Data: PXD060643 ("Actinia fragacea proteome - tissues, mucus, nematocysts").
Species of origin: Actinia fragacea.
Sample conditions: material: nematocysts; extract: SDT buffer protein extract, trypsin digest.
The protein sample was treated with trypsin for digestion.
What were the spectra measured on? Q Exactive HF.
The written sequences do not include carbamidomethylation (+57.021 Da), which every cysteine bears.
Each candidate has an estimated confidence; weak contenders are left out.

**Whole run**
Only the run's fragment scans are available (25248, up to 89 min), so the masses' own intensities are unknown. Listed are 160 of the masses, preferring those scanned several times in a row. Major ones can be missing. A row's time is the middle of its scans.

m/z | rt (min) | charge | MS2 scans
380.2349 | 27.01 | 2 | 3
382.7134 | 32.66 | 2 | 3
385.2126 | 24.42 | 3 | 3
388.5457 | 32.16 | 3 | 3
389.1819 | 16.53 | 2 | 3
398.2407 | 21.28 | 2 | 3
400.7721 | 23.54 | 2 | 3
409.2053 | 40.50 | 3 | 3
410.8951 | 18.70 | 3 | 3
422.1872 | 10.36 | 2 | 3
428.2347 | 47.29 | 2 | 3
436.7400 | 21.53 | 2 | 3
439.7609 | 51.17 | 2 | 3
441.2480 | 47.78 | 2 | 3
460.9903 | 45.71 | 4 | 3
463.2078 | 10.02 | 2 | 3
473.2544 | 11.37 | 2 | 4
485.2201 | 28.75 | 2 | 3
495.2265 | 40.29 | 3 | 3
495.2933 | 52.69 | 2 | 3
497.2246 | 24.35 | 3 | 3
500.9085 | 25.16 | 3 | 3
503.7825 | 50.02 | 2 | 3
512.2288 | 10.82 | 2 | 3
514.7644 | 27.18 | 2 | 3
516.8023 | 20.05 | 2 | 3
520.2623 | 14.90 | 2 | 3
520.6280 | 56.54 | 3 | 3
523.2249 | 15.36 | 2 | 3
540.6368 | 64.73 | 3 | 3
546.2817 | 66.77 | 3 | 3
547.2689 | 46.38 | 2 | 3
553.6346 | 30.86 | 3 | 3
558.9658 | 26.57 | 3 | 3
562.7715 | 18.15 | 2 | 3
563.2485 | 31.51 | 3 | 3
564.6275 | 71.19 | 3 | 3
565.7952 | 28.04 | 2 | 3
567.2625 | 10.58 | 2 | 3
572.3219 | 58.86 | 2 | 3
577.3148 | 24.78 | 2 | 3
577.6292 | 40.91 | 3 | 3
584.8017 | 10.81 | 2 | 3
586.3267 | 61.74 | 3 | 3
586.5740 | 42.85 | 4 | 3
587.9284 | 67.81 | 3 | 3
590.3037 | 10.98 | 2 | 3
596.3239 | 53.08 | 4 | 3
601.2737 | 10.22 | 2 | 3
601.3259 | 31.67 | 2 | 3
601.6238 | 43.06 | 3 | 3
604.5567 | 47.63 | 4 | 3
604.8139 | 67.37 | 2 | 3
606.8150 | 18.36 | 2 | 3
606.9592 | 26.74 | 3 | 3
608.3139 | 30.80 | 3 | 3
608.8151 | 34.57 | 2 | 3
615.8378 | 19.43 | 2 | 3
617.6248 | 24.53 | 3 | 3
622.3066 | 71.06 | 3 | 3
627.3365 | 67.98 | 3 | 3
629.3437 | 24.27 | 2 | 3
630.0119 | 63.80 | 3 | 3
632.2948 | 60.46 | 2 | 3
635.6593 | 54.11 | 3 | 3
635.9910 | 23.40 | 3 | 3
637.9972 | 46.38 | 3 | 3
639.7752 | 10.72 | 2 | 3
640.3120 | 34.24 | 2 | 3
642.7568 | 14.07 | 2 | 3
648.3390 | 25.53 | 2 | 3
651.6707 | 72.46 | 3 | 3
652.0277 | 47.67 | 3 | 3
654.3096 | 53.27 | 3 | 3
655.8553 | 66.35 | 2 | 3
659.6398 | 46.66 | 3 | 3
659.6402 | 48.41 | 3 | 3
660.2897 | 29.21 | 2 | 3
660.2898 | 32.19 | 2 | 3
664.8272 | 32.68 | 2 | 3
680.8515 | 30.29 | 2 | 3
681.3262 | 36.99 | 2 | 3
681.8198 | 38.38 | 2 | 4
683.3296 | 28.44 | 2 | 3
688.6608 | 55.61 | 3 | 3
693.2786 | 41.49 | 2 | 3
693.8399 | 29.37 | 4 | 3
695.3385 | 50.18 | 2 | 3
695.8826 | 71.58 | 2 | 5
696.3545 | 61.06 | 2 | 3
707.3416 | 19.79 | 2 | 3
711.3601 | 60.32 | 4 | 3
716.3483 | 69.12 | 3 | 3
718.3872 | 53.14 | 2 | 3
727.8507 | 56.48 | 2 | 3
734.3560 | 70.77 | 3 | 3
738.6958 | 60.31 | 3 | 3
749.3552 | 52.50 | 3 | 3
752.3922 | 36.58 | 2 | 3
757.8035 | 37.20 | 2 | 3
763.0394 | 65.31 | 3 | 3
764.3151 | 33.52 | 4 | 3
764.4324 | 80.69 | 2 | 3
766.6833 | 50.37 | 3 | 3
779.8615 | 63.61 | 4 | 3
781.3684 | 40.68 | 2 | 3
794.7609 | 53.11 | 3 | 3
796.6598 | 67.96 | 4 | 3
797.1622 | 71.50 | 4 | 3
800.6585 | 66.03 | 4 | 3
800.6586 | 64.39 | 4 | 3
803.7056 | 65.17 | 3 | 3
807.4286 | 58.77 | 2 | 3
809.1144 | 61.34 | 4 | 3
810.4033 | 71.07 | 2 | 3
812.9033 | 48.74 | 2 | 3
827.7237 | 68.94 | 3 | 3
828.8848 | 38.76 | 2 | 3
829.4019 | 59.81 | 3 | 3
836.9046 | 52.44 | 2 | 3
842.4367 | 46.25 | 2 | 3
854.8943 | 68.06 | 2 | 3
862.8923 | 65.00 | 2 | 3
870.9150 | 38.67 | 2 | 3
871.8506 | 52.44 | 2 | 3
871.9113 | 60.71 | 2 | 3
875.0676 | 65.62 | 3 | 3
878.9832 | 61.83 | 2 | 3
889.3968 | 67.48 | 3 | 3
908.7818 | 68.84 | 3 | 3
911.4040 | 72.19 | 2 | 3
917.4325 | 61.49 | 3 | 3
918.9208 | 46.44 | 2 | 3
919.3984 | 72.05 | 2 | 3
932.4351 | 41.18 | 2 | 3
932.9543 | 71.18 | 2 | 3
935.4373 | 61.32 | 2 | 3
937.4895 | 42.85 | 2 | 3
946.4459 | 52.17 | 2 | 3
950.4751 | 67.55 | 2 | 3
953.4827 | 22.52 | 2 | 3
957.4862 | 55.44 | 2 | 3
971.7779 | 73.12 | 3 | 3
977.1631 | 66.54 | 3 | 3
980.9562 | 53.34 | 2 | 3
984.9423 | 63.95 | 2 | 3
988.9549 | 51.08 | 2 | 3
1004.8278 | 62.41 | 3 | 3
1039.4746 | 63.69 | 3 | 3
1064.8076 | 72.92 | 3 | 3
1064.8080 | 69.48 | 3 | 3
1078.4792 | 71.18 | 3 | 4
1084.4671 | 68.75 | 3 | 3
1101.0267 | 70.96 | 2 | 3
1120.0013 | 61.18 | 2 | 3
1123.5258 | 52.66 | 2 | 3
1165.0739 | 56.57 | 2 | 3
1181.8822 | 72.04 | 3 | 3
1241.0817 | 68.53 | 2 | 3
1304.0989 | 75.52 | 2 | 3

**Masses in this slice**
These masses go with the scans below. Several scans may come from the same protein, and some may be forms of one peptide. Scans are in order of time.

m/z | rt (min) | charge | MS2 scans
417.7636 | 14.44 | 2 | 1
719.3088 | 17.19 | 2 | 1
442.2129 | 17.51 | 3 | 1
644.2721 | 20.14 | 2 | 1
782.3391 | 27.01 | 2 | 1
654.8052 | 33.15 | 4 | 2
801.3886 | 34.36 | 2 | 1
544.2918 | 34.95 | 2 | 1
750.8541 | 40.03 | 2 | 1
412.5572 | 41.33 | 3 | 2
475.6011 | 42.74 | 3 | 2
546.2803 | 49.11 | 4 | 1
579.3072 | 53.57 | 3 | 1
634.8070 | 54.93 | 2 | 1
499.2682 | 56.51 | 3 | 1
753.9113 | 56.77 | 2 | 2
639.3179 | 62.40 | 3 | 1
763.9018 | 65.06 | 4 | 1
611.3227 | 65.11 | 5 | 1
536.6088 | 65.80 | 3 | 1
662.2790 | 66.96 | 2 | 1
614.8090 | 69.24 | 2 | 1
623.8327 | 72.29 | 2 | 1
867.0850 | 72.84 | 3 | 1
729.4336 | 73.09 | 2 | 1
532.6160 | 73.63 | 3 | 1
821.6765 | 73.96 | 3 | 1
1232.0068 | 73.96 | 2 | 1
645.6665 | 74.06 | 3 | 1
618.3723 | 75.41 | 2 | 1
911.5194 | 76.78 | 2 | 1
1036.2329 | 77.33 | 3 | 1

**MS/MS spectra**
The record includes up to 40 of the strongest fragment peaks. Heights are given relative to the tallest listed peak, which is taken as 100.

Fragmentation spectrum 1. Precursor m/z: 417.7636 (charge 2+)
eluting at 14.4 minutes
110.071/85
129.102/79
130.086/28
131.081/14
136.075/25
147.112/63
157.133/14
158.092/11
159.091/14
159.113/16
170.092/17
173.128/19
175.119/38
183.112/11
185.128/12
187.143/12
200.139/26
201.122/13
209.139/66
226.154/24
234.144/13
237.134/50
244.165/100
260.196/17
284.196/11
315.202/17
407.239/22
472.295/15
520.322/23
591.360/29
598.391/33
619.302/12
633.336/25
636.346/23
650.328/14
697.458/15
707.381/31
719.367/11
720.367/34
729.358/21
Putative IDs:
#1 HVVALAPK, probability 99%
Peaks accounted for:
147.112 → y1
244.165 → y2
315.202 → y3
598.391 → y6
697.458 → y7
237.134 → b2
407.239 → b4
520.322 → b5
591.360 → b6
129.102 → y1-H2O
130.086 → y1-NH3
226.154 → y2-H2O
209.139 → a2
157.133 → internal AL-CO
185.128 → internal AL
284.196 → internal VAL
110.071 → immonium H

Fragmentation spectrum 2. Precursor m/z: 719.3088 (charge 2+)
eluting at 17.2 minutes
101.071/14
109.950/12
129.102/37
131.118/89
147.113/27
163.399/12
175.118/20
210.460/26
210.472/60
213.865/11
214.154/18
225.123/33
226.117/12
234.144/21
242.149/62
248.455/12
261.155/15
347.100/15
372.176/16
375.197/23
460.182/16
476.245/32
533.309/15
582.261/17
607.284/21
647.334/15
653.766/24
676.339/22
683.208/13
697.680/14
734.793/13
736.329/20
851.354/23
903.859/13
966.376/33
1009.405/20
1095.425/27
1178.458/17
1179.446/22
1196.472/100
Putative IDs:
#1 LQTEDDEMTNNK, probability 99%
Peaks accounted for:
147.113 → y1
261.155 → y2
375.197 → y3
476.245 → y4
607.284 → y5
736.329 → y6
851.354 → y7
966.376 → y8
1095.425 → y9
1196.472 → y10
242.149 → b2
129.102 → y1-H2O
1178.458 → y10-H2O
1179.446 → y10-NH3
653.766 → y11-H2O++
225.123 → b2-NH3
214.154 → a2
101.071 → immonium Q

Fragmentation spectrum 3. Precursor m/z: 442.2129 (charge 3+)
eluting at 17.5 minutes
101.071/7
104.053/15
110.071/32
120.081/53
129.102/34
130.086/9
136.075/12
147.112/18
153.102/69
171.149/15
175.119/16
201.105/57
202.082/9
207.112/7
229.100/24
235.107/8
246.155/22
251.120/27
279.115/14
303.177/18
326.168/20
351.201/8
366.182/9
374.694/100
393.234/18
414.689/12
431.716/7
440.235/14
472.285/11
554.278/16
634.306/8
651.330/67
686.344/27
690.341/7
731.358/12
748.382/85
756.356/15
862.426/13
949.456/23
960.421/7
Putative IDs:
#1 PMFSNPPNHGAR, probability 99%
Peaks accounted for:
175.119 → y1
246.155 → y2
303.177 → y3
440.235 → y4
554.278 → y5
651.330 → y6
326.168 → y6++
748.382 → y7
374.694 → y7++
862.426 → y8
431.716 → y8++
949.456 → y9
229.100 → b2
634.306 → y6-NH3
731.358 → y7-NH3
366.182 → y7-NH3++
201.105 → a2
202.082 → internal SN
207.112 → internal FS-CO
235.107 → internal FS
251.120 → internal MF-CO
279.115 → internal MF
104.053 → immonium M
110.071 → immonium H
120.081 → immonium F

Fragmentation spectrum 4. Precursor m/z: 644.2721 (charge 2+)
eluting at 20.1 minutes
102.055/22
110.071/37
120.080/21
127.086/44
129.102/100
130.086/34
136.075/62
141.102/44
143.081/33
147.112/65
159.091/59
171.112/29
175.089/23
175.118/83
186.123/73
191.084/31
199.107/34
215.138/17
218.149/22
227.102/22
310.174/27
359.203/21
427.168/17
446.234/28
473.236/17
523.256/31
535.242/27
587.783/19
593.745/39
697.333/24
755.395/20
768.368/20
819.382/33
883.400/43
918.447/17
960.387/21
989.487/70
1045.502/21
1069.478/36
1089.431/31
Putative IDs:
#1 TPEQEDDYYK, probability 99%
Peaks accounted for:
147.112 → y1
310.174 → y2
473.236 → y3
960.387 → y7
1089.431 → y8
593.745 → y9++
199.107 → b2
129.102 → y1-H2O
130.086 → y1-NH3
171.112 → a2
102.055 → immonium E
136.075 → immonium Y

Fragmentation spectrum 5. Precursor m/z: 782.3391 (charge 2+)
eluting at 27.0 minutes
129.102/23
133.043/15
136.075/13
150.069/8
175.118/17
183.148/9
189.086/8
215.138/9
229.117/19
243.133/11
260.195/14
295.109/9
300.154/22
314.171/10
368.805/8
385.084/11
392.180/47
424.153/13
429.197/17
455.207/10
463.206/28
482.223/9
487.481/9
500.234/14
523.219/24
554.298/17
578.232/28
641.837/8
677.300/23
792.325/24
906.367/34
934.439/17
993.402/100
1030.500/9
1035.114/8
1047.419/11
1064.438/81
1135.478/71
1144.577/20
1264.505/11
Putative IDs:
#1 ADLEAASNDVDCQR, probability 99%
Peaks accounted for:
175.118 → y1
463.206 → y3
578.232 → y4
677.300 → y5
792.325 → y6
906.367 → y7
993.402 → y8
1064.438 → y9
1135.478 → y10
1264.505 → y11
300.154 → b3
429.197 → b4
500.234 → b5
1047.419 → y9-NH3
482.223 → b5-H2O
215.138 → internal LE-CO
229.117 → internal DL
243.133 → internal LE
314.171 → internal LEA
133.043 → immonium C(cam)

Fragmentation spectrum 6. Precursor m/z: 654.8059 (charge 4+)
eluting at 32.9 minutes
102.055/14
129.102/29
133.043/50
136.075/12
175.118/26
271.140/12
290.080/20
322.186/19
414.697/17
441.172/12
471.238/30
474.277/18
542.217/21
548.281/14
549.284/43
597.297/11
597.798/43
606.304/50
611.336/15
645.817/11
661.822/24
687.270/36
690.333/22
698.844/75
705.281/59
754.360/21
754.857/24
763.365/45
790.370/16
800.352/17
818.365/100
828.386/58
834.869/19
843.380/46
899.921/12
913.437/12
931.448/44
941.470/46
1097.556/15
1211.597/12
Putative IDs: unassigned

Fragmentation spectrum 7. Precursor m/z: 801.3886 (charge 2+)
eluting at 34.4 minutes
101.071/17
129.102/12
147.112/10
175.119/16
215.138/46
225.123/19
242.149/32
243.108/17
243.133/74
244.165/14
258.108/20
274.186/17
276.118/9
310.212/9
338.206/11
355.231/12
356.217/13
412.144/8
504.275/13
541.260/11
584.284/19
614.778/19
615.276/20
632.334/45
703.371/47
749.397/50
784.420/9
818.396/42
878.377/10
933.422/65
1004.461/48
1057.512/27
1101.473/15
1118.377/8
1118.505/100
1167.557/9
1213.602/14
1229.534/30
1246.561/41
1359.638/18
Putative IDs:
#1 ELIQNADDAGATEVR, probability 99%
Peaks accounted for:
175.119 → y1
274.186 → y2
504.275 → y4
632.334 → y6
703.371 → y7
818.396 → y8
933.422 → y9
1004.461 → y10
1118.505 → y11
1246.561 → y12
1359.638 → y13
243.133 → b2
356.217 → b3
1101.473 → y11-NH3
1229.534 → y12-NH3
614.778 → y12-H2O++
615.276 → y12-NH3++
225.123 → b2-H2O
338.206 → b3-H2O
215.138 → a2
242.149 → internal IQ
243.108 → internal QN
355.231 → internal LIQ
101.071 → immonium Q

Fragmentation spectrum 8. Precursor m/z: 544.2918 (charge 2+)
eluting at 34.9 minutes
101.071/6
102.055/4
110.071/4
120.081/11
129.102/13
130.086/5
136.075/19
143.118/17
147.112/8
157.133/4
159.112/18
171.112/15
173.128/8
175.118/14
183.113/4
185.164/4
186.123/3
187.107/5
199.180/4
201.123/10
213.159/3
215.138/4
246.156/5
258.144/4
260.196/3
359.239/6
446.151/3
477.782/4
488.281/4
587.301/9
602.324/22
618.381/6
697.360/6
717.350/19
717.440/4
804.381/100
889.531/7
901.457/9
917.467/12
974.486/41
Putative IDs:
#1 LGISDNEIAR, probability 99%
Peaks accounted for:
175.118 → y1
246.156 → y2
359.239 → y3
488.281 → y4
602.324 → y5
717.350 → y6
804.381 → y7
917.467 → y8
974.486 → y9
171.112 → b2
143.118 → a2
173.128 → internal IS-CO
183.113 → internal IS-H2O
201.123 → internal IS
258.144 → internal GIS
446.151 → internal SDNE
102.055 → immonium E

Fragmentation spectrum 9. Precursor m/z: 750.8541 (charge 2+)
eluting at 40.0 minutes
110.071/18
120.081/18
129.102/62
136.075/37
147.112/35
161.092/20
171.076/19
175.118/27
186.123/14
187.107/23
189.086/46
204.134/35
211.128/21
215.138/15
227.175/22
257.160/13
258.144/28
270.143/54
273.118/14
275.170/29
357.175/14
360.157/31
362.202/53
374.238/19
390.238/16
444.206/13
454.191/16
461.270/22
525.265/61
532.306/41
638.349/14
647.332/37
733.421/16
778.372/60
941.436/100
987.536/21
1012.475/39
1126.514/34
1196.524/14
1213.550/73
Putative IDs:
#1 TSVSNAYMDASGIGK, probability 99%
Peaks accounted for:
147.112 → y1
204.134 → y2
374.238 → y4
461.270 → y5
532.306 → y6
647.332 → y7
778.372 → y8
941.436 → y9
1012.475 → y10
1126.514 → y11
1213.550 → y12
189.086 → b2
129.102 → y1-H2O
186.123 → y2-H2O
187.107 → y2-NH3
1196.524 → y12-NH3
171.076 → b2-H2O
270.143 → b3-H2O
357.175 → b4-H2O
161.092 → a2
258.144 → internal SGI
273.118 → internal SNA
136.075 → immonium Y

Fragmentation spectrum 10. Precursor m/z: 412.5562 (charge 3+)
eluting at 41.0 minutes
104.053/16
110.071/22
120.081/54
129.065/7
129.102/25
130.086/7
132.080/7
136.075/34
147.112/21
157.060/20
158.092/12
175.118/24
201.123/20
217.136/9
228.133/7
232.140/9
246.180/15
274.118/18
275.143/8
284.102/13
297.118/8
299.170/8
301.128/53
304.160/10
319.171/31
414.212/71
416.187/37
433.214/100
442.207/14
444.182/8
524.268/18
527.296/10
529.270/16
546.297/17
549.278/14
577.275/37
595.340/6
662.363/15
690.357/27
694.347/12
Putative IDs:
#1 YHIYLLNSGR, probability 99%
Peaks accounted for:
175.118 → y1
232.140 → y2
319.171 → y3
433.214 → y4
546.297 → y5
301.128 → b2
414.212 → b3
577.275 → b4
690.357 → b5
158.092 → y1-NH3
416.187 → y4-NH3
529.270 → y5-NH3
549.278 → a4
662.363 → a5
228.133 → internal LN
527.296 → internal HIYL
110.071 → immonium H
136.075 → immonium Y

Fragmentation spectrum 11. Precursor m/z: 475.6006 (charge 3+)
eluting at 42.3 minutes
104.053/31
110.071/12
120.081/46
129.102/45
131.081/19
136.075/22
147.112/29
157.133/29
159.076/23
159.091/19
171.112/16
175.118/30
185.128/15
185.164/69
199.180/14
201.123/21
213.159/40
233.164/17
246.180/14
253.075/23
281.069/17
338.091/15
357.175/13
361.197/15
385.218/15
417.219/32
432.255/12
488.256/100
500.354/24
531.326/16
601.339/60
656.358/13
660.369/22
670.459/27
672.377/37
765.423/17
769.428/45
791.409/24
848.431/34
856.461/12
Putative IDs:
#1 LVLGADSPAIAQNR, probability 99%
Peaks accounted for:
175.118 → y1
417.219 → y3
488.256 → y4
601.339 → y5
672.377 → y6
769.428 → y7
385.218 → y7++
856.461 → y8
213.159 → b2
656.358 → b7
185.164 → a2
157.133 → internal AI-CO
171.112 → internal LG
185.128 → internal AI
357.175 → internal LGAD

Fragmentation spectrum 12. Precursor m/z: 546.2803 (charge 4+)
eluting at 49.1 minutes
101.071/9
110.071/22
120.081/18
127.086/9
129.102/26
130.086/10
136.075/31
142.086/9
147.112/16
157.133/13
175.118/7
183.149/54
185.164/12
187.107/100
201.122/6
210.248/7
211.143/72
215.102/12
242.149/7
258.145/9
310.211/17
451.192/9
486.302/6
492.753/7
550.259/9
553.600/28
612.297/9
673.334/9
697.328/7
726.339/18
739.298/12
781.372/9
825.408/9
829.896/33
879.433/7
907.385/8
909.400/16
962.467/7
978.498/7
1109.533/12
Putative IDs:
#1 DVPLVPTDHVFHVNSSYQK, probability 99%
Peaks accounted for:
147.112 → y1
612.297 → y5
726.339 → y6
825.408 → y7
962.467 → y8
1109.533 → y9
673.334 → y11++
781.372 → y13++
829.896 → y14++
553.600 → y14+++
879.433 → y15++
492.753 → y17++++
215.102 → b2
129.102 → y1-H2O
130.086 → y1-NH3
258.145 → y2-NH3
187.107 → a2
183.149 → internal PL-CO
211.143 → internal PL
310.211 → internal VPL
451.192 → internal PTDH
550.259 → internal PTDHV
697.328 → internal PTDHVF
101.071 → immonium Q
110.071 → immonium H
120.081 → immonium F
136.075 → immonium Y

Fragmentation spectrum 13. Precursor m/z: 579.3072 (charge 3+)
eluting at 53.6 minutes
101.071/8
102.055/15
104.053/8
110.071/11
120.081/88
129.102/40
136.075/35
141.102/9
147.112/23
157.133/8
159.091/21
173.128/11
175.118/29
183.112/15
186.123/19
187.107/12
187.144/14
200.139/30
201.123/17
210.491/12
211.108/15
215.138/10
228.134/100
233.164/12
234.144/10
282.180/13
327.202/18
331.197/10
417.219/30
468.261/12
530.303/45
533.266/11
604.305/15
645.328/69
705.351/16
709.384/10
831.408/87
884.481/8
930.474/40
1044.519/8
Putative IDs:
#1 KMLPTLEAFTAETQR, probability 90%
Peaks accounted for:
175.118 → y1
533.266 → y4
604.305 → y5
705.351 → y6
884.481 → b8
101.071 → immonium Q
102.055 → immonium E
104.053 → immonium M
120.081 → immonium F

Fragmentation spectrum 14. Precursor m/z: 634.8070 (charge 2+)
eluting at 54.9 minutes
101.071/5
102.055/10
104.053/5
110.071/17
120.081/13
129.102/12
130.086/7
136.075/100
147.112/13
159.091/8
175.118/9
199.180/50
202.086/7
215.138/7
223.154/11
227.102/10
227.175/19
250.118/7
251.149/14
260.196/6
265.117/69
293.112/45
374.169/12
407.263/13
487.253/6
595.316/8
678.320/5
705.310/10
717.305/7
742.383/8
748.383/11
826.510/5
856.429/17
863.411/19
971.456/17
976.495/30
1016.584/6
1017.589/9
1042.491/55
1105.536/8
Putative IDs:
#1 YEIDDPEFLK, probability 99%
Peaks accounted for:
147.112 → y1
260.196 → y2
407.263 → y3
748.383 → y6
863.411 → y7
976.495 → y8
1105.536 → y9
293.112 → b2
129.102 → y1-H2O
130.086 → y1-NH3
265.117 → a2
227.102 → internal PE
374.169 → internal PEF
487.253 → internal PEFL
102.055 → immonium E
120.081 → immonium F
136.075 → immonium Y

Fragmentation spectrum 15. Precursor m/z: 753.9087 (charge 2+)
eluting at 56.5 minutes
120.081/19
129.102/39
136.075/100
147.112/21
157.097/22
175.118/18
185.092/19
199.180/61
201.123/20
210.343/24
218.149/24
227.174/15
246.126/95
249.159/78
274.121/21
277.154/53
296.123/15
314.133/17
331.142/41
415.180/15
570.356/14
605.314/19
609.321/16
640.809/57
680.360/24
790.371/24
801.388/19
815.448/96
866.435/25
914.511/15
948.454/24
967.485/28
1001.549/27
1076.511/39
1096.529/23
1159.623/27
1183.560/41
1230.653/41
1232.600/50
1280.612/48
Putative IDs:
#1 YLASASVPILDETK, probability 99%
Peaks accounted for:
147.112 → y1
605.314 → y5
815.448 → y7
914.511 → y8
1001.549 → y9
1159.623 → y11
1230.653 → y12
277.154 → b2
129.102 → y1-H2O
249.159 → a2
136.075 → immonium Y

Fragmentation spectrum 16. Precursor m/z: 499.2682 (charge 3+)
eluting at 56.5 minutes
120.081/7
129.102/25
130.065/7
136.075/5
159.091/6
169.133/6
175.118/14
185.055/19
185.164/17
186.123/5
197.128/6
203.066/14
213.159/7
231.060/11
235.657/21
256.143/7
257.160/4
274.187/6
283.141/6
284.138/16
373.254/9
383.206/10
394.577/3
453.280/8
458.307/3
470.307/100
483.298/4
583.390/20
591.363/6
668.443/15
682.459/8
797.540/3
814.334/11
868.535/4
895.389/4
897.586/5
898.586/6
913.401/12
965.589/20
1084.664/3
Putative IDs:
#1 DDDGKPWVLPVVR, probability 99%
Peaks accounted for:
175.118 → y1
274.187 → y2
373.254 → y3
470.307 → y4
235.657 → y4++
583.390 → y5
682.459 → y6
868.535 → y7
965.589 → y8
483.298 → y8++
231.060 → b2
814.334 → b7
913.401 → b8
257.160 → y2-NH3
453.280 → y4-NH3
895.389 → b8-H2O
203.066 → a2
169.133 → internal PV-CO
185.164 → internal VL-CO
186.123 → internal GK
197.128 → internal PV
213.159 → internal VL
256.143 → internal PW-CO
284.138 → internal PW
383.206 → internal PWV
159.091 → immonium W

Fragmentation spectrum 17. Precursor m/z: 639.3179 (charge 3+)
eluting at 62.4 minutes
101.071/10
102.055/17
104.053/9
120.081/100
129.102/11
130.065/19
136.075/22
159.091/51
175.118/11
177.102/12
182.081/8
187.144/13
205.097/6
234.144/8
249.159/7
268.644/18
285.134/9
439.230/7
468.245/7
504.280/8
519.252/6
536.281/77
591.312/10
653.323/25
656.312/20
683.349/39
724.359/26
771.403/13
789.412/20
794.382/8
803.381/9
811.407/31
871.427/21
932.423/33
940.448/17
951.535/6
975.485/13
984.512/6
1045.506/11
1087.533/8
Putative IDs:
#1 HFVSQGFELFAGQSFSK, probability 99%
Peaks accounted for:
234.144 → y2
468.245 → y4
653.323 → y6
724.359 → y7
871.427 → y8
984.512 → y9
285.134 → b2
656.312 → b6
803.381 → b7
932.423 → b8
1045.506 → b9
129.102 → y1-H2O
101.071 → immonium Q
102.055 → immonium E
120.081 → immonium F
Likely also present: KFDISPTWEQFPTYR [z=3] - y1 175.118, y3 439.230, b4 504.280, y4 536.281, b5 591.312, y5 683.349, b7 789.412, y6 811.407, y7 940.448, b8 975.485

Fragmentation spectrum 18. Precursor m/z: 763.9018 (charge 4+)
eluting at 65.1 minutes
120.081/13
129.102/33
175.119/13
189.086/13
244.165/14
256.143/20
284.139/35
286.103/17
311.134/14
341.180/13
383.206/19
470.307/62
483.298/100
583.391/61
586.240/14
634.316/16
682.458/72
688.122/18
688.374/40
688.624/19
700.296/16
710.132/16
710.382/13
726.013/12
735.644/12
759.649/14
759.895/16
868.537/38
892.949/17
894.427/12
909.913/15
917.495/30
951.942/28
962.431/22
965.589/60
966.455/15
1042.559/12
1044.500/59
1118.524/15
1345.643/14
Against scan 16, this peptide measures about 1556.80 Da heavier. Shared peaks include that scan's y1, y4, y5, y6, y7, y8 and y8++.
Putative IDs:
#1 DTSPDKVNLGVGAFRDDDGKPWVLPVVR, probability 90%
Peaks accounted for:
175.119 → y1
470.307 → y4
583.391 → y5
682.458 → y6
868.537 → y7
965.589 → y8
483.298 → y8++
688.122 → y25++++
894.427 → b17++
951.942 → b18++
1044.500 → b20++
286.103 → b3-H2O
189.086 → a2
759.649 → parent-NH3++++
256.143 → internal PW-CO
284.139 → internal PW
341.180 → internal PDK
383.206 → internal PWV
120.081 → immonium F
688.374 → y25++++ iso1
688.624 → y25++++ iso2
759.895 → parent-NH3++++ iso1

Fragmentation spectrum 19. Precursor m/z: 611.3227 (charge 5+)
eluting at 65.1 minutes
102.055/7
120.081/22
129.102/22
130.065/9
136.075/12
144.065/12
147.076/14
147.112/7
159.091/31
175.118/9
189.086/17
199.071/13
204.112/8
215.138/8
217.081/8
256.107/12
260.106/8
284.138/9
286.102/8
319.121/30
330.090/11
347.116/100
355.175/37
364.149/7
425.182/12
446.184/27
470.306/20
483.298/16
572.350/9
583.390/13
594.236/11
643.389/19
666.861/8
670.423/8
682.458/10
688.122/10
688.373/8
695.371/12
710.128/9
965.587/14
The same neutral mass as scan 18, at another charge and at about the same time. Recurring here: scan 18's y1, y4, y5, y6, y8 and y8++.
Putative IDs:
#1 DTSPDKVNLGVGAFRDDDGKPWVLPVVR, probability 60%
Peaks accounted for:
175.118 → y1
470.306 → y4
583.390 → y5
682.458 → y6
965.587 → y8
483.298 → y8++
217.081 → b2
199.071 → b2-H2O
286.102 → b3-H2O
189.086 → a2
120.081 → immonium F
159.091 → immonium W

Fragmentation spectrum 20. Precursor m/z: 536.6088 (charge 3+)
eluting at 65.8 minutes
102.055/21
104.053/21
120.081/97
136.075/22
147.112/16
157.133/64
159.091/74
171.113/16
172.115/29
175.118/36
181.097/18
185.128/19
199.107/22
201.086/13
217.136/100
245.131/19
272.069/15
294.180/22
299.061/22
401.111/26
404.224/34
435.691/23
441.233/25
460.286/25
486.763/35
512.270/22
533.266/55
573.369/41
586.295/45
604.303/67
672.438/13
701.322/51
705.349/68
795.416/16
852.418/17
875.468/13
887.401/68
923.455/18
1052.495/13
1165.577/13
Against scan 13, this peptide measures about 128.10 Da lighter. The peaks in common include scan 13's y1, y4, y5 and y6.
Putative IDs:
#1 MLPTLEAFTAETQR, probability 99%
Peaks accounted for:
175.118 → y1
404.224 → y3
533.266 → y4
604.303 → y5
705.349 → y6
852.418 → y7
923.455 → y8
1052.495 → y9
1165.577 → y10
245.131 → b2
586.295 → y5-H2O
217.136 → a2
171.113 → internal PT-CO
181.097 → internal PT-H2O
199.107 → internal PT
201.086 → internal EA
441.233 → internal PTLE
512.270 → internal PTLEA
102.055 → immonium E
104.053 → immonium M
120.081 → immonium F

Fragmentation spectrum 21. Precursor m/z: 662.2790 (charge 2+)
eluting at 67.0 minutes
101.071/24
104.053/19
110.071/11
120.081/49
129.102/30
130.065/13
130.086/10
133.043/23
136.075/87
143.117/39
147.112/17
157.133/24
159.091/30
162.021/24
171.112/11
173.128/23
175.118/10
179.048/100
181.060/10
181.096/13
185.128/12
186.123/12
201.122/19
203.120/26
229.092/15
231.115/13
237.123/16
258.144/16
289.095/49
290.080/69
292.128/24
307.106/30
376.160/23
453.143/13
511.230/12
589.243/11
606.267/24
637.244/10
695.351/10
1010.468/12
Putative IDs:
#1 MVNNFFTYQC, probability 90%
Peaks accounted for:
179.048 → y1
307.106 → y2
231.115 → b2
606.267 → b5
289.095 → y2-H2O
290.080 → y2-NH3
453.143 → y3-NH3
589.243 → b5-NH3
203.120 → a2
229.092 → internal NN
292.128 → internal YQ
376.160 → internal NNF
101.071 → immonium Q
104.053 → immonium M
120.081 → immonium F
133.043 → immonium C(cam)
136.075 → immonium Y

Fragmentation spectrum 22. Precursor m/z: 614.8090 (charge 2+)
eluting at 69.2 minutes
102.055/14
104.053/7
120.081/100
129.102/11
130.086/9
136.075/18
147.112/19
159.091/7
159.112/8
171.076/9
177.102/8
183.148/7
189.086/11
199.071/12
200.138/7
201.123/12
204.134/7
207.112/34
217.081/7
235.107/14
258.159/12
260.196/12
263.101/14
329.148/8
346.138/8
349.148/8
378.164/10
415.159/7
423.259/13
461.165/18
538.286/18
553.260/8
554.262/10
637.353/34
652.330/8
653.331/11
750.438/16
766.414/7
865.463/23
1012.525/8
Putative IDs:
#1 ESFDIVDYIK, probability 99%
Peaks accounted for:
147.112 → y1
260.196 → y2
423.259 → y3
538.286 → y4
637.353 → y5
750.438 → y6
865.463 → y7
1012.525 → y8
217.081 → b2
129.102 → y1-H2O
130.086 → y1-NH3
199.071 → b2-H2O
346.138 → b3-H2O
461.165 → b4-H2O
102.055 → a1
189.086 → a2
207.112 → internal SF-CO
235.107 → internal SF
263.101 → internal FD
378.164 → internal VDY
120.081 → immonium F
136.075 → immonium Y

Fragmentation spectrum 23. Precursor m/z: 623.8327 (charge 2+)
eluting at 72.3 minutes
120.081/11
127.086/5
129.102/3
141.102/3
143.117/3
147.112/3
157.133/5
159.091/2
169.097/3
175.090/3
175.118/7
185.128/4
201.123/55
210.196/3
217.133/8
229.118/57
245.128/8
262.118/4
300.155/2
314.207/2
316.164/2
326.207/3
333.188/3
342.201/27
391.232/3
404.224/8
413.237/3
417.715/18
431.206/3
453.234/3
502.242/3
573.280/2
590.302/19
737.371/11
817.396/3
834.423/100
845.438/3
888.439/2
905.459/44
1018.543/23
Putative IDs:
#1 DIIAPFWASAR, probability 99%
Peaks accounted for:
175.118 → y1
333.188 → y3
404.224 → y4
590.302 → y5
737.371 → y6
834.423 → y7
417.715 → y7++
905.459 → y8
453.234 → y8++
1018.543 → y9
229.118 → b2
342.201 → b3
413.237 → b4
316.164 → y3-NH3
573.280 → y5-NH3
817.396 → y7-NH3
888.439 → y8-NH3
201.123 → a2
314.207 → a3
141.102 → internal AP-CO
157.133 → internal IA-CO
169.097 → internal AP
185.128 → internal IA
217.133 → internal PF-CO
245.128 → internal PF
431.206 → internal PFW
502.242 → internal APFW
120.081 → immonium F
159.091 → immonium W

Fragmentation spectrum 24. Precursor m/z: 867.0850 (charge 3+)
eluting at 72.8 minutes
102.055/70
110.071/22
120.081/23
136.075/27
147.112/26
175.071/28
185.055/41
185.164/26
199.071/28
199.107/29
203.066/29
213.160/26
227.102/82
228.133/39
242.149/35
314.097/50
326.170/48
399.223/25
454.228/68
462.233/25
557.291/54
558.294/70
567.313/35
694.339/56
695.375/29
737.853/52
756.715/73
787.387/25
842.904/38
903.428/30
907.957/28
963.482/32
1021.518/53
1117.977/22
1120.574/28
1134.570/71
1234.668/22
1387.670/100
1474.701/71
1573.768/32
Putative IDs: no confident match

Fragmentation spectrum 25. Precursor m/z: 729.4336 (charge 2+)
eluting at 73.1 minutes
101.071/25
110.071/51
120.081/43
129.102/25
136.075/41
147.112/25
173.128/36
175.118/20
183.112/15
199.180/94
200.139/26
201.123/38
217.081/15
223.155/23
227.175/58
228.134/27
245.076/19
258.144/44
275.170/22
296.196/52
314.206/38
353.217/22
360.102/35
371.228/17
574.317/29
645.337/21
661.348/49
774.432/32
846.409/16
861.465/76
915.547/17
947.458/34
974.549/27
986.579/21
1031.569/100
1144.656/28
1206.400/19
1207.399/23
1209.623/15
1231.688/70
Putative IDs:
#1 LLSLGLSLSGLEQK, probability 99%
Peaks accounted for:
147.112 → y1
275.170 → y2
574.317 → y5
661.348 → y6
774.432 → y7
861.465 → y8
974.549 → y9
1031.569 → y10
1144.656 → y11
1231.688 → y12
227.175 → b2
314.206 → b3
129.102 → y1-H2O
258.144 → y2-NH3
296.196 → b3-H2O
199.180 → a2
173.128 → internal LS-CO
183.112 → internal LS-H2O
201.123 → internal LS
371.228 → internal LSLG
101.071 → immonium Q

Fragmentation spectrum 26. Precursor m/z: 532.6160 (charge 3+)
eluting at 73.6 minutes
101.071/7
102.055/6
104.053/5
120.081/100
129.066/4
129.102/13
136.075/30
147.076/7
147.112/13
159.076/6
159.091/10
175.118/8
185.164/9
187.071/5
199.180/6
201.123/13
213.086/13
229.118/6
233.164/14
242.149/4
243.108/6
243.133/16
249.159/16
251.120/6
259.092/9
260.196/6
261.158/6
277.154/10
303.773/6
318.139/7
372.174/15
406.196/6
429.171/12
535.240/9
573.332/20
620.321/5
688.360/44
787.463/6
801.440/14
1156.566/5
Putative IDs:
#1 YLEELFLDANQIK, probability 99%
Peaks accounted for:
147.112 → y1
260.196 → y2
573.332 → y5
688.360 → y6
801.440 → y7
277.154 → b2
406.196 → b3
535.240 → b4
129.102 → y1-H2O
249.159 → a2
159.076 → internal DA-CO
187.071 → internal DA
201.123 → internal LD-CO
229.118 → internal LD
233.164 → internal LF-CO
242.149 → internal QI
243.108 → internal NQ
243.133 → internal LE
259.092 → internal EE
261.158 → internal LF
372.174 → internal LEE
429.171 → internal DANQ
101.071 → immonium Q
102.055 → immonium E
120.081 → immonium F
136.075 → immonium Y

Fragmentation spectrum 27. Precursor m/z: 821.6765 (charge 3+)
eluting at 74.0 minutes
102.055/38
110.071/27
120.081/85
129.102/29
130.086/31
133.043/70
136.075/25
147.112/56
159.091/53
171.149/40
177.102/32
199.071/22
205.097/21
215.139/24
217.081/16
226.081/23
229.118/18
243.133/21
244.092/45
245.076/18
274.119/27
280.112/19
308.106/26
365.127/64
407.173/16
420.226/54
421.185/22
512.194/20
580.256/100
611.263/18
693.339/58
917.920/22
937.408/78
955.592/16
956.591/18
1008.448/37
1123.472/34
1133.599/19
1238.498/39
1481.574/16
Putative IDs:
#1 GFCFVELENEDDADELCCIK, probability 99%
Peaks accounted for:
147.112 → y1
420.226 → y3
580.256 → y4
693.339 → y5
937.408 → y7
1008.448 → y8
1123.472 → y9
1238.498 → y10
1481.574 → y12
205.097 → b2
365.127 → b3
512.194 → b4
611.263 → b5
129.102 → y1-H2O
130.086 → y1-NH3
177.102 → a2
215.139 → internal EL-CO
217.081 → internal ED-CO
226.081 → internal EN-H2O
229.118 → internal VE
243.133 → internal EL
244.092 → internal EN
245.076 → internal ED
274.119 → internal LC
280.112 → internal FC-CO
308.106 → internal FC
407.173 → internal CFV
102.055 → immonium E
120.081 → immonium F
133.043 → immonium C(cam)

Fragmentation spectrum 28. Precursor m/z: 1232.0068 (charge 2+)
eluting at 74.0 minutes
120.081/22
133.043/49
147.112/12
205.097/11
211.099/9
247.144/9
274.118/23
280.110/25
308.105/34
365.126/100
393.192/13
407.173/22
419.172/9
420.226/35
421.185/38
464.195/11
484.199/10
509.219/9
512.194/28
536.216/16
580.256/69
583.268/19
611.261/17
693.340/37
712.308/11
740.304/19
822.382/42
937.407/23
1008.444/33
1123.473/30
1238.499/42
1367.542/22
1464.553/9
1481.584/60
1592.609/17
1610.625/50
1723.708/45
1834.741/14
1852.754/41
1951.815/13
Same neutral mass as scan 27, at another charge and at about the same time. The peaks in common include that scan's y3, y4, y5, y7, y8, y9, y10 and y12.
Putative IDs:
#1 GFCFVELENEDDADELCCIK, probability 99%
Peaks accounted for:
147.112 → y1
420.226 → y3
580.256 → y4
693.340 → y5
822.382 → y6
937.407 → y7
1008.444 → y8
1123.473 → y9
1238.499 → y10
1367.542 → y11
1481.584 → y12
1610.625 → y13
1723.708 → y14
1852.754 → y15
1951.815 → y16
205.097 → b2
365.126 → b3
512.194 → b4
611.261 → b5
740.304 → b6
1464.553 → y12-NH3
1592.609 → y13-H2O
1834.741 → y15-H2O
484.199 → a4
583.268 → a5
712.308 → a6
247.144 → internal FV
280.110 → internal FC-CO
308.105 → internal FC
407.173 → internal CFV
536.216 → internal CFVE
120.081 → immonium F
133.043 → immonium C(cam)

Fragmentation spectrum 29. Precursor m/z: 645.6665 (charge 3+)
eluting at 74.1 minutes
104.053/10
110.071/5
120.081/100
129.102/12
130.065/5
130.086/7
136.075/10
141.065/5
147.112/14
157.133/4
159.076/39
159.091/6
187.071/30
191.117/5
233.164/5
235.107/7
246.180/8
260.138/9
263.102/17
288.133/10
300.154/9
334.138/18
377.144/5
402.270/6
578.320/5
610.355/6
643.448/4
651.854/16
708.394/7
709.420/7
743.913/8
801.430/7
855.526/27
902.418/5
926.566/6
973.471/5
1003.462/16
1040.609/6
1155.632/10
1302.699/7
Putative IDs:
#1 DAFDALFDNAPDKLGVVK, probability 99%
Peaks accounted for:
147.112 → y1
246.180 → y2
402.270 → y4
643.448 → y6
855.526 → y8
926.566 → y9
1040.609 → y10
1155.632 → y11
578.320 → y11++
1302.699 → y12
651.854 → y12++
708.394 → y13++
743.913 → y14++
801.430 → y15++
187.071 → b2
334.138 → b3
129.102 → y1-H2O
130.086 → y1-NH3
159.076 → a2
235.107 → internal FD-CO
263.102 → internal FD
300.154 → internal DAL
377.144 → internal FDN
610.355 → internal PDKLGV
120.081 → immonium F

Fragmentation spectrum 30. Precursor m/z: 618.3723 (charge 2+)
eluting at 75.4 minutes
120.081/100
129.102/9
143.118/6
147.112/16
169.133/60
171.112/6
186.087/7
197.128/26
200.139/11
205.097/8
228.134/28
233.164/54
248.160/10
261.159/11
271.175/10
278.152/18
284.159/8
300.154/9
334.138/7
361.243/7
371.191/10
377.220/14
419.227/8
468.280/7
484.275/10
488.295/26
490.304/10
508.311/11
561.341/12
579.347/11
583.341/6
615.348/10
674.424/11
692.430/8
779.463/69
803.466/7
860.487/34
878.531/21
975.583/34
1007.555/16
Putative IDs:
#1 FLPVSLAFLTK, probability 99%
Peaks accounted for:
147.112 → y1
248.160 → y2
361.243 → y3
508.311 → y4
579.347 → y5
692.430 → y6
779.463 → y7
878.531 → y8
975.583 → y9
488.295 → y9++
261.159 → b2
129.102 → y1-H2O
490.304 → y4-H2O
561.341 → y5-H2O
674.424 → y6-H2O
233.164 → a2
169.133 → internal PV-CO
197.128 → internal PV
284.159 → internal PVS
419.227 → internal SLAF
468.280 → internal PVSLA
615.348 → internal PVSLAF
120.081 → immonium F

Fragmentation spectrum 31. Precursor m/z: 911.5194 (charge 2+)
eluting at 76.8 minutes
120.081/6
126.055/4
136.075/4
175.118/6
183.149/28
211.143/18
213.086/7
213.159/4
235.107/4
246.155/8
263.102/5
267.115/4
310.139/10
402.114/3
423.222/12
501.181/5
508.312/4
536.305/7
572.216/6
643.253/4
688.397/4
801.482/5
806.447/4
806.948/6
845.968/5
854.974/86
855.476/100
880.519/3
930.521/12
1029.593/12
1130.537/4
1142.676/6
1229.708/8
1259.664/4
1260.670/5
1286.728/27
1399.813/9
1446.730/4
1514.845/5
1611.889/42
Putative IDs:
#1 LPPDIGSLVELTVLEAR, probability 99%
Peaks accounted for:
175.118 → y1
246.155 → y2
688.397 → y6
801.482 → y7
930.521 → y8
1029.593 → y9
1142.676 → y10
1229.708 → y11
1286.728 → y12
1399.813 → y13
1514.845 → y14
1611.889 → y15
806.447 → y15++
854.974 → y16++
211.143 → b2
423.222 → b4
536.305 → b5
845.968 → y16-H2O++
183.149 → a2
508.312 → a5
213.086 → internal PD
213.159 → internal LV
310.139 → internal PPD
806.948 → y15++ iso1
855.476 → y16++ iso1

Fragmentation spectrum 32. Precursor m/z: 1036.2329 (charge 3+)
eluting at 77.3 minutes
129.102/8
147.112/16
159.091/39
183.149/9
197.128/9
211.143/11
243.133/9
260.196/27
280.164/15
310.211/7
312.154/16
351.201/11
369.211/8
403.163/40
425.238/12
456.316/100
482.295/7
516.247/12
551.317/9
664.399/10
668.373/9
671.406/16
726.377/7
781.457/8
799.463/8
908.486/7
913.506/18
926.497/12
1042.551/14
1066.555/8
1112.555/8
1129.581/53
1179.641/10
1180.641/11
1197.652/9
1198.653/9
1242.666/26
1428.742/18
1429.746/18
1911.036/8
Putative IDs:
#1 LECLPLTVGTLPLSALWLSENQSQPVLK, probability 99%
Peaks accounted for:
147.112 → y1
260.196 → y2
456.316 → y4
671.406 → y6
799.463 → y7
913.506 → y8
1042.551 → y9
1129.581 → y10
1242.666 → y11
1428.742 → y12
243.133 → b2
403.163 → b3
516.247 → b4
726.377 → b6
926.497 → b8
1197.652 → b11
129.102 → y1-H2O
781.457 → y7-H2O
1112.555 → y10-NH3
908.486 → b8-H2O
1066.555 → b10-H2O
1179.641 → b11-H2O
183.149 → internal LP-CO
197.128 → internal PV
211.143 → internal LP
310.211 → internal PVL
369.211 → internal GTLP
482.295 → internal PLSAL
668.373 → internal PLSALW
159.091 → immonium W
1180.641 → b11-H2O iso1
1198.653 → b11 iso1
1429.746 → y12 iso1

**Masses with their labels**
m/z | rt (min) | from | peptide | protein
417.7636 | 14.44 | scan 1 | HVVALAPK | N-acetyl-D-glucosamine kinase (A0A6P8IJX4)
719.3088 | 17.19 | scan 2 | LQTEDDEMTNNK | Protein scribble homolog (A0A6P8HJ82)
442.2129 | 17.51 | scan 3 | PMFSNPPNHGAR | Aspartate aminotransferase (A0A6P8HQA5)
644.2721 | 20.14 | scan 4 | TPEQEDDYYK | Uncharacterized protein LOC116286765 (A0A6P8H0H0)
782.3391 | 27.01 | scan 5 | ADLEAASNDVDCQR | a variant or close relative of Sacsin-like (A0A6P8HAD1)
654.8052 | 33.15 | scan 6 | no label | -
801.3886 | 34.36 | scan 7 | ELIQNADDAGATEVR | Sacsin-like (A0A6P8HAD1)
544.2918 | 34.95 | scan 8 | LGISDNEIAR | Protein scribble homolog (A0A6P8HJ82)
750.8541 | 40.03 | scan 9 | TSVSNAYMDASGIGK | Uncharacterized protein LOC116286765 (A0A6P8H0H0)
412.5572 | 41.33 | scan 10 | YHIYLLNSGR | Aspartate aminotransferase (A0A6P8HQA5)
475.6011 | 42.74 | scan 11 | LVLGADSPAIAQNR | Aspartate aminotransferase (A0A6P8HQA5)
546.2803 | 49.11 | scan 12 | DVPLVPTDHVFHVNSSYQK | Aspartate aminotransferase (A0A6P8HQA5)
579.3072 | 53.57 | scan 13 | KMLPTLEAFTAETQR | Steroid 21-hydroxylase (A0A6P8IAL8)
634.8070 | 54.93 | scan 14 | YEIDDPEFLK | Steroid 21-hydroxylase (A0A6P8IAL8)
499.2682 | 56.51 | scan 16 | DDDGKPWVLPVVR | Aspartate aminotransferase (A0A6P8HQA5)
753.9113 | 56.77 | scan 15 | YLASASVPILDETK | Sacsin-like (A0A6P8HAD1)
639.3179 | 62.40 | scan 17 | HFVSQGFELFAGQSFSK | Aspartate aminotransferase (A0A6P8HQA5)
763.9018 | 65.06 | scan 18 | DTSPDKVNLGVGAFRDDDGKPWVLPVVR | Aspartate aminotransferase (A0A6P8HQA5)
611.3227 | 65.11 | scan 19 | DTSPDKVNLGVGAFRDDDGKPWVLPVVR (uncertain) | Aspartate aminotransferase (A0A6P8HQA5), if the peptide is right
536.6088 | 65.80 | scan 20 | MLPTLEAFTAETQR | Steroid 21-hydroxylase (A0A6P8IAL8)
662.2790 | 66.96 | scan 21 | MVNNFFTYQC | N-acetyl-D-glucosamine kinase (A0A6P8IJX4)
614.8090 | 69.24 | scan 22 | ESFDIVDYIK | Sacsin-like (A0A6P8HAD1)
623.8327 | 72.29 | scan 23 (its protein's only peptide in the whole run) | DIIAPFWASAR | Mucin-like protein (A0A6P8I5C5) (rests on one peptide)
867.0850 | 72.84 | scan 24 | no label | -
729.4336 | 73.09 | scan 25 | LLSLGLSLSGLEQK | N-acetyl-D-glucosamine kinase (A0A6P8IJX4)
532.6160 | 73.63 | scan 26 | YLEELFLDANQIK | Protein scribble homolog (A0A6P8HJ82)
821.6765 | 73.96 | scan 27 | GFCFVELENEDDADELCCIK | Glycine-rich RNA-binding protein 10-like (A0A6P8HU01)
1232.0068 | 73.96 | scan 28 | GFCFVELENEDDADELCCIK | Glycine-rich RNA-binding protein 10-like (A0A6P8HU01)
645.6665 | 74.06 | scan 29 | DAFDALFDNAPDKLGVVK | Beta-parvin-like (A0A6P8HGM1)
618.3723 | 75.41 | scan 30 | FLPVSLAFLTK | Protein scribble homolog (A0A6P8HJ82)
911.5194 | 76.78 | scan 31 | LPPDIGSLVELTVLEAR | Protein scribble homolog (A0A6P8HJ82)
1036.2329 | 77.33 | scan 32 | LECLPLTVGTLPLSALWLSENQSQPVLK | Protein scribble homolog (A0A6P8HJ82)

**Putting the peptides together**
- Scans 1, 21 and 25: 3 peptides of N-acetyl-D-glucosamine kinase (LOC116301978, A0A6P8IJX4, Actinia tenebrosa). These scans cover residues 72-85, 250-257 and 335-344 of its 344 residues.
- Scans 2, 8, 26, 30, 31 and 32: 6 peptides of Protein scribble homolog (LOC116293185, A0A6P8HJ82, Actinia tenebrosa). These scans cover residues 37-49, 64-73, 143-159, 165-175 and 370-409 of its 1408 residues.
- Scans 3, 10, 11, 12, 16, 17 and 18: 7 peptides of Aspartate aminotransferase (LOC116291719, A0A6P8HQA5, Actinia tenebrosa). These scans cover residues 10-56, 91-104, 243-259, 294-305 and 378-387 of its 413 residues. Scan 19 may belong here too.
- Scans 4 and 9: 2 peptides of Uncharacterized protein LOC116286765 (LOC116286765, A0A6P8H0H0, Actinia tenebrosa). These scans cover residues 63-77 and 262-271 of its 422 residues.
- Scans 5, 7, 15 and 22: 4 peptides of Sacsin-like (LOC116289360, A0A6P8HAD1, Actinia tenebrosa) or of its close relatives.
- Scans 13, 14 and 20: 3 peptides of Steroid 21-hydroxylase (LOC116300467, A0A6P8IAL8, Actinia tenebrosa). These scans cover residues 180-189 and 341-355 of its 489 residues.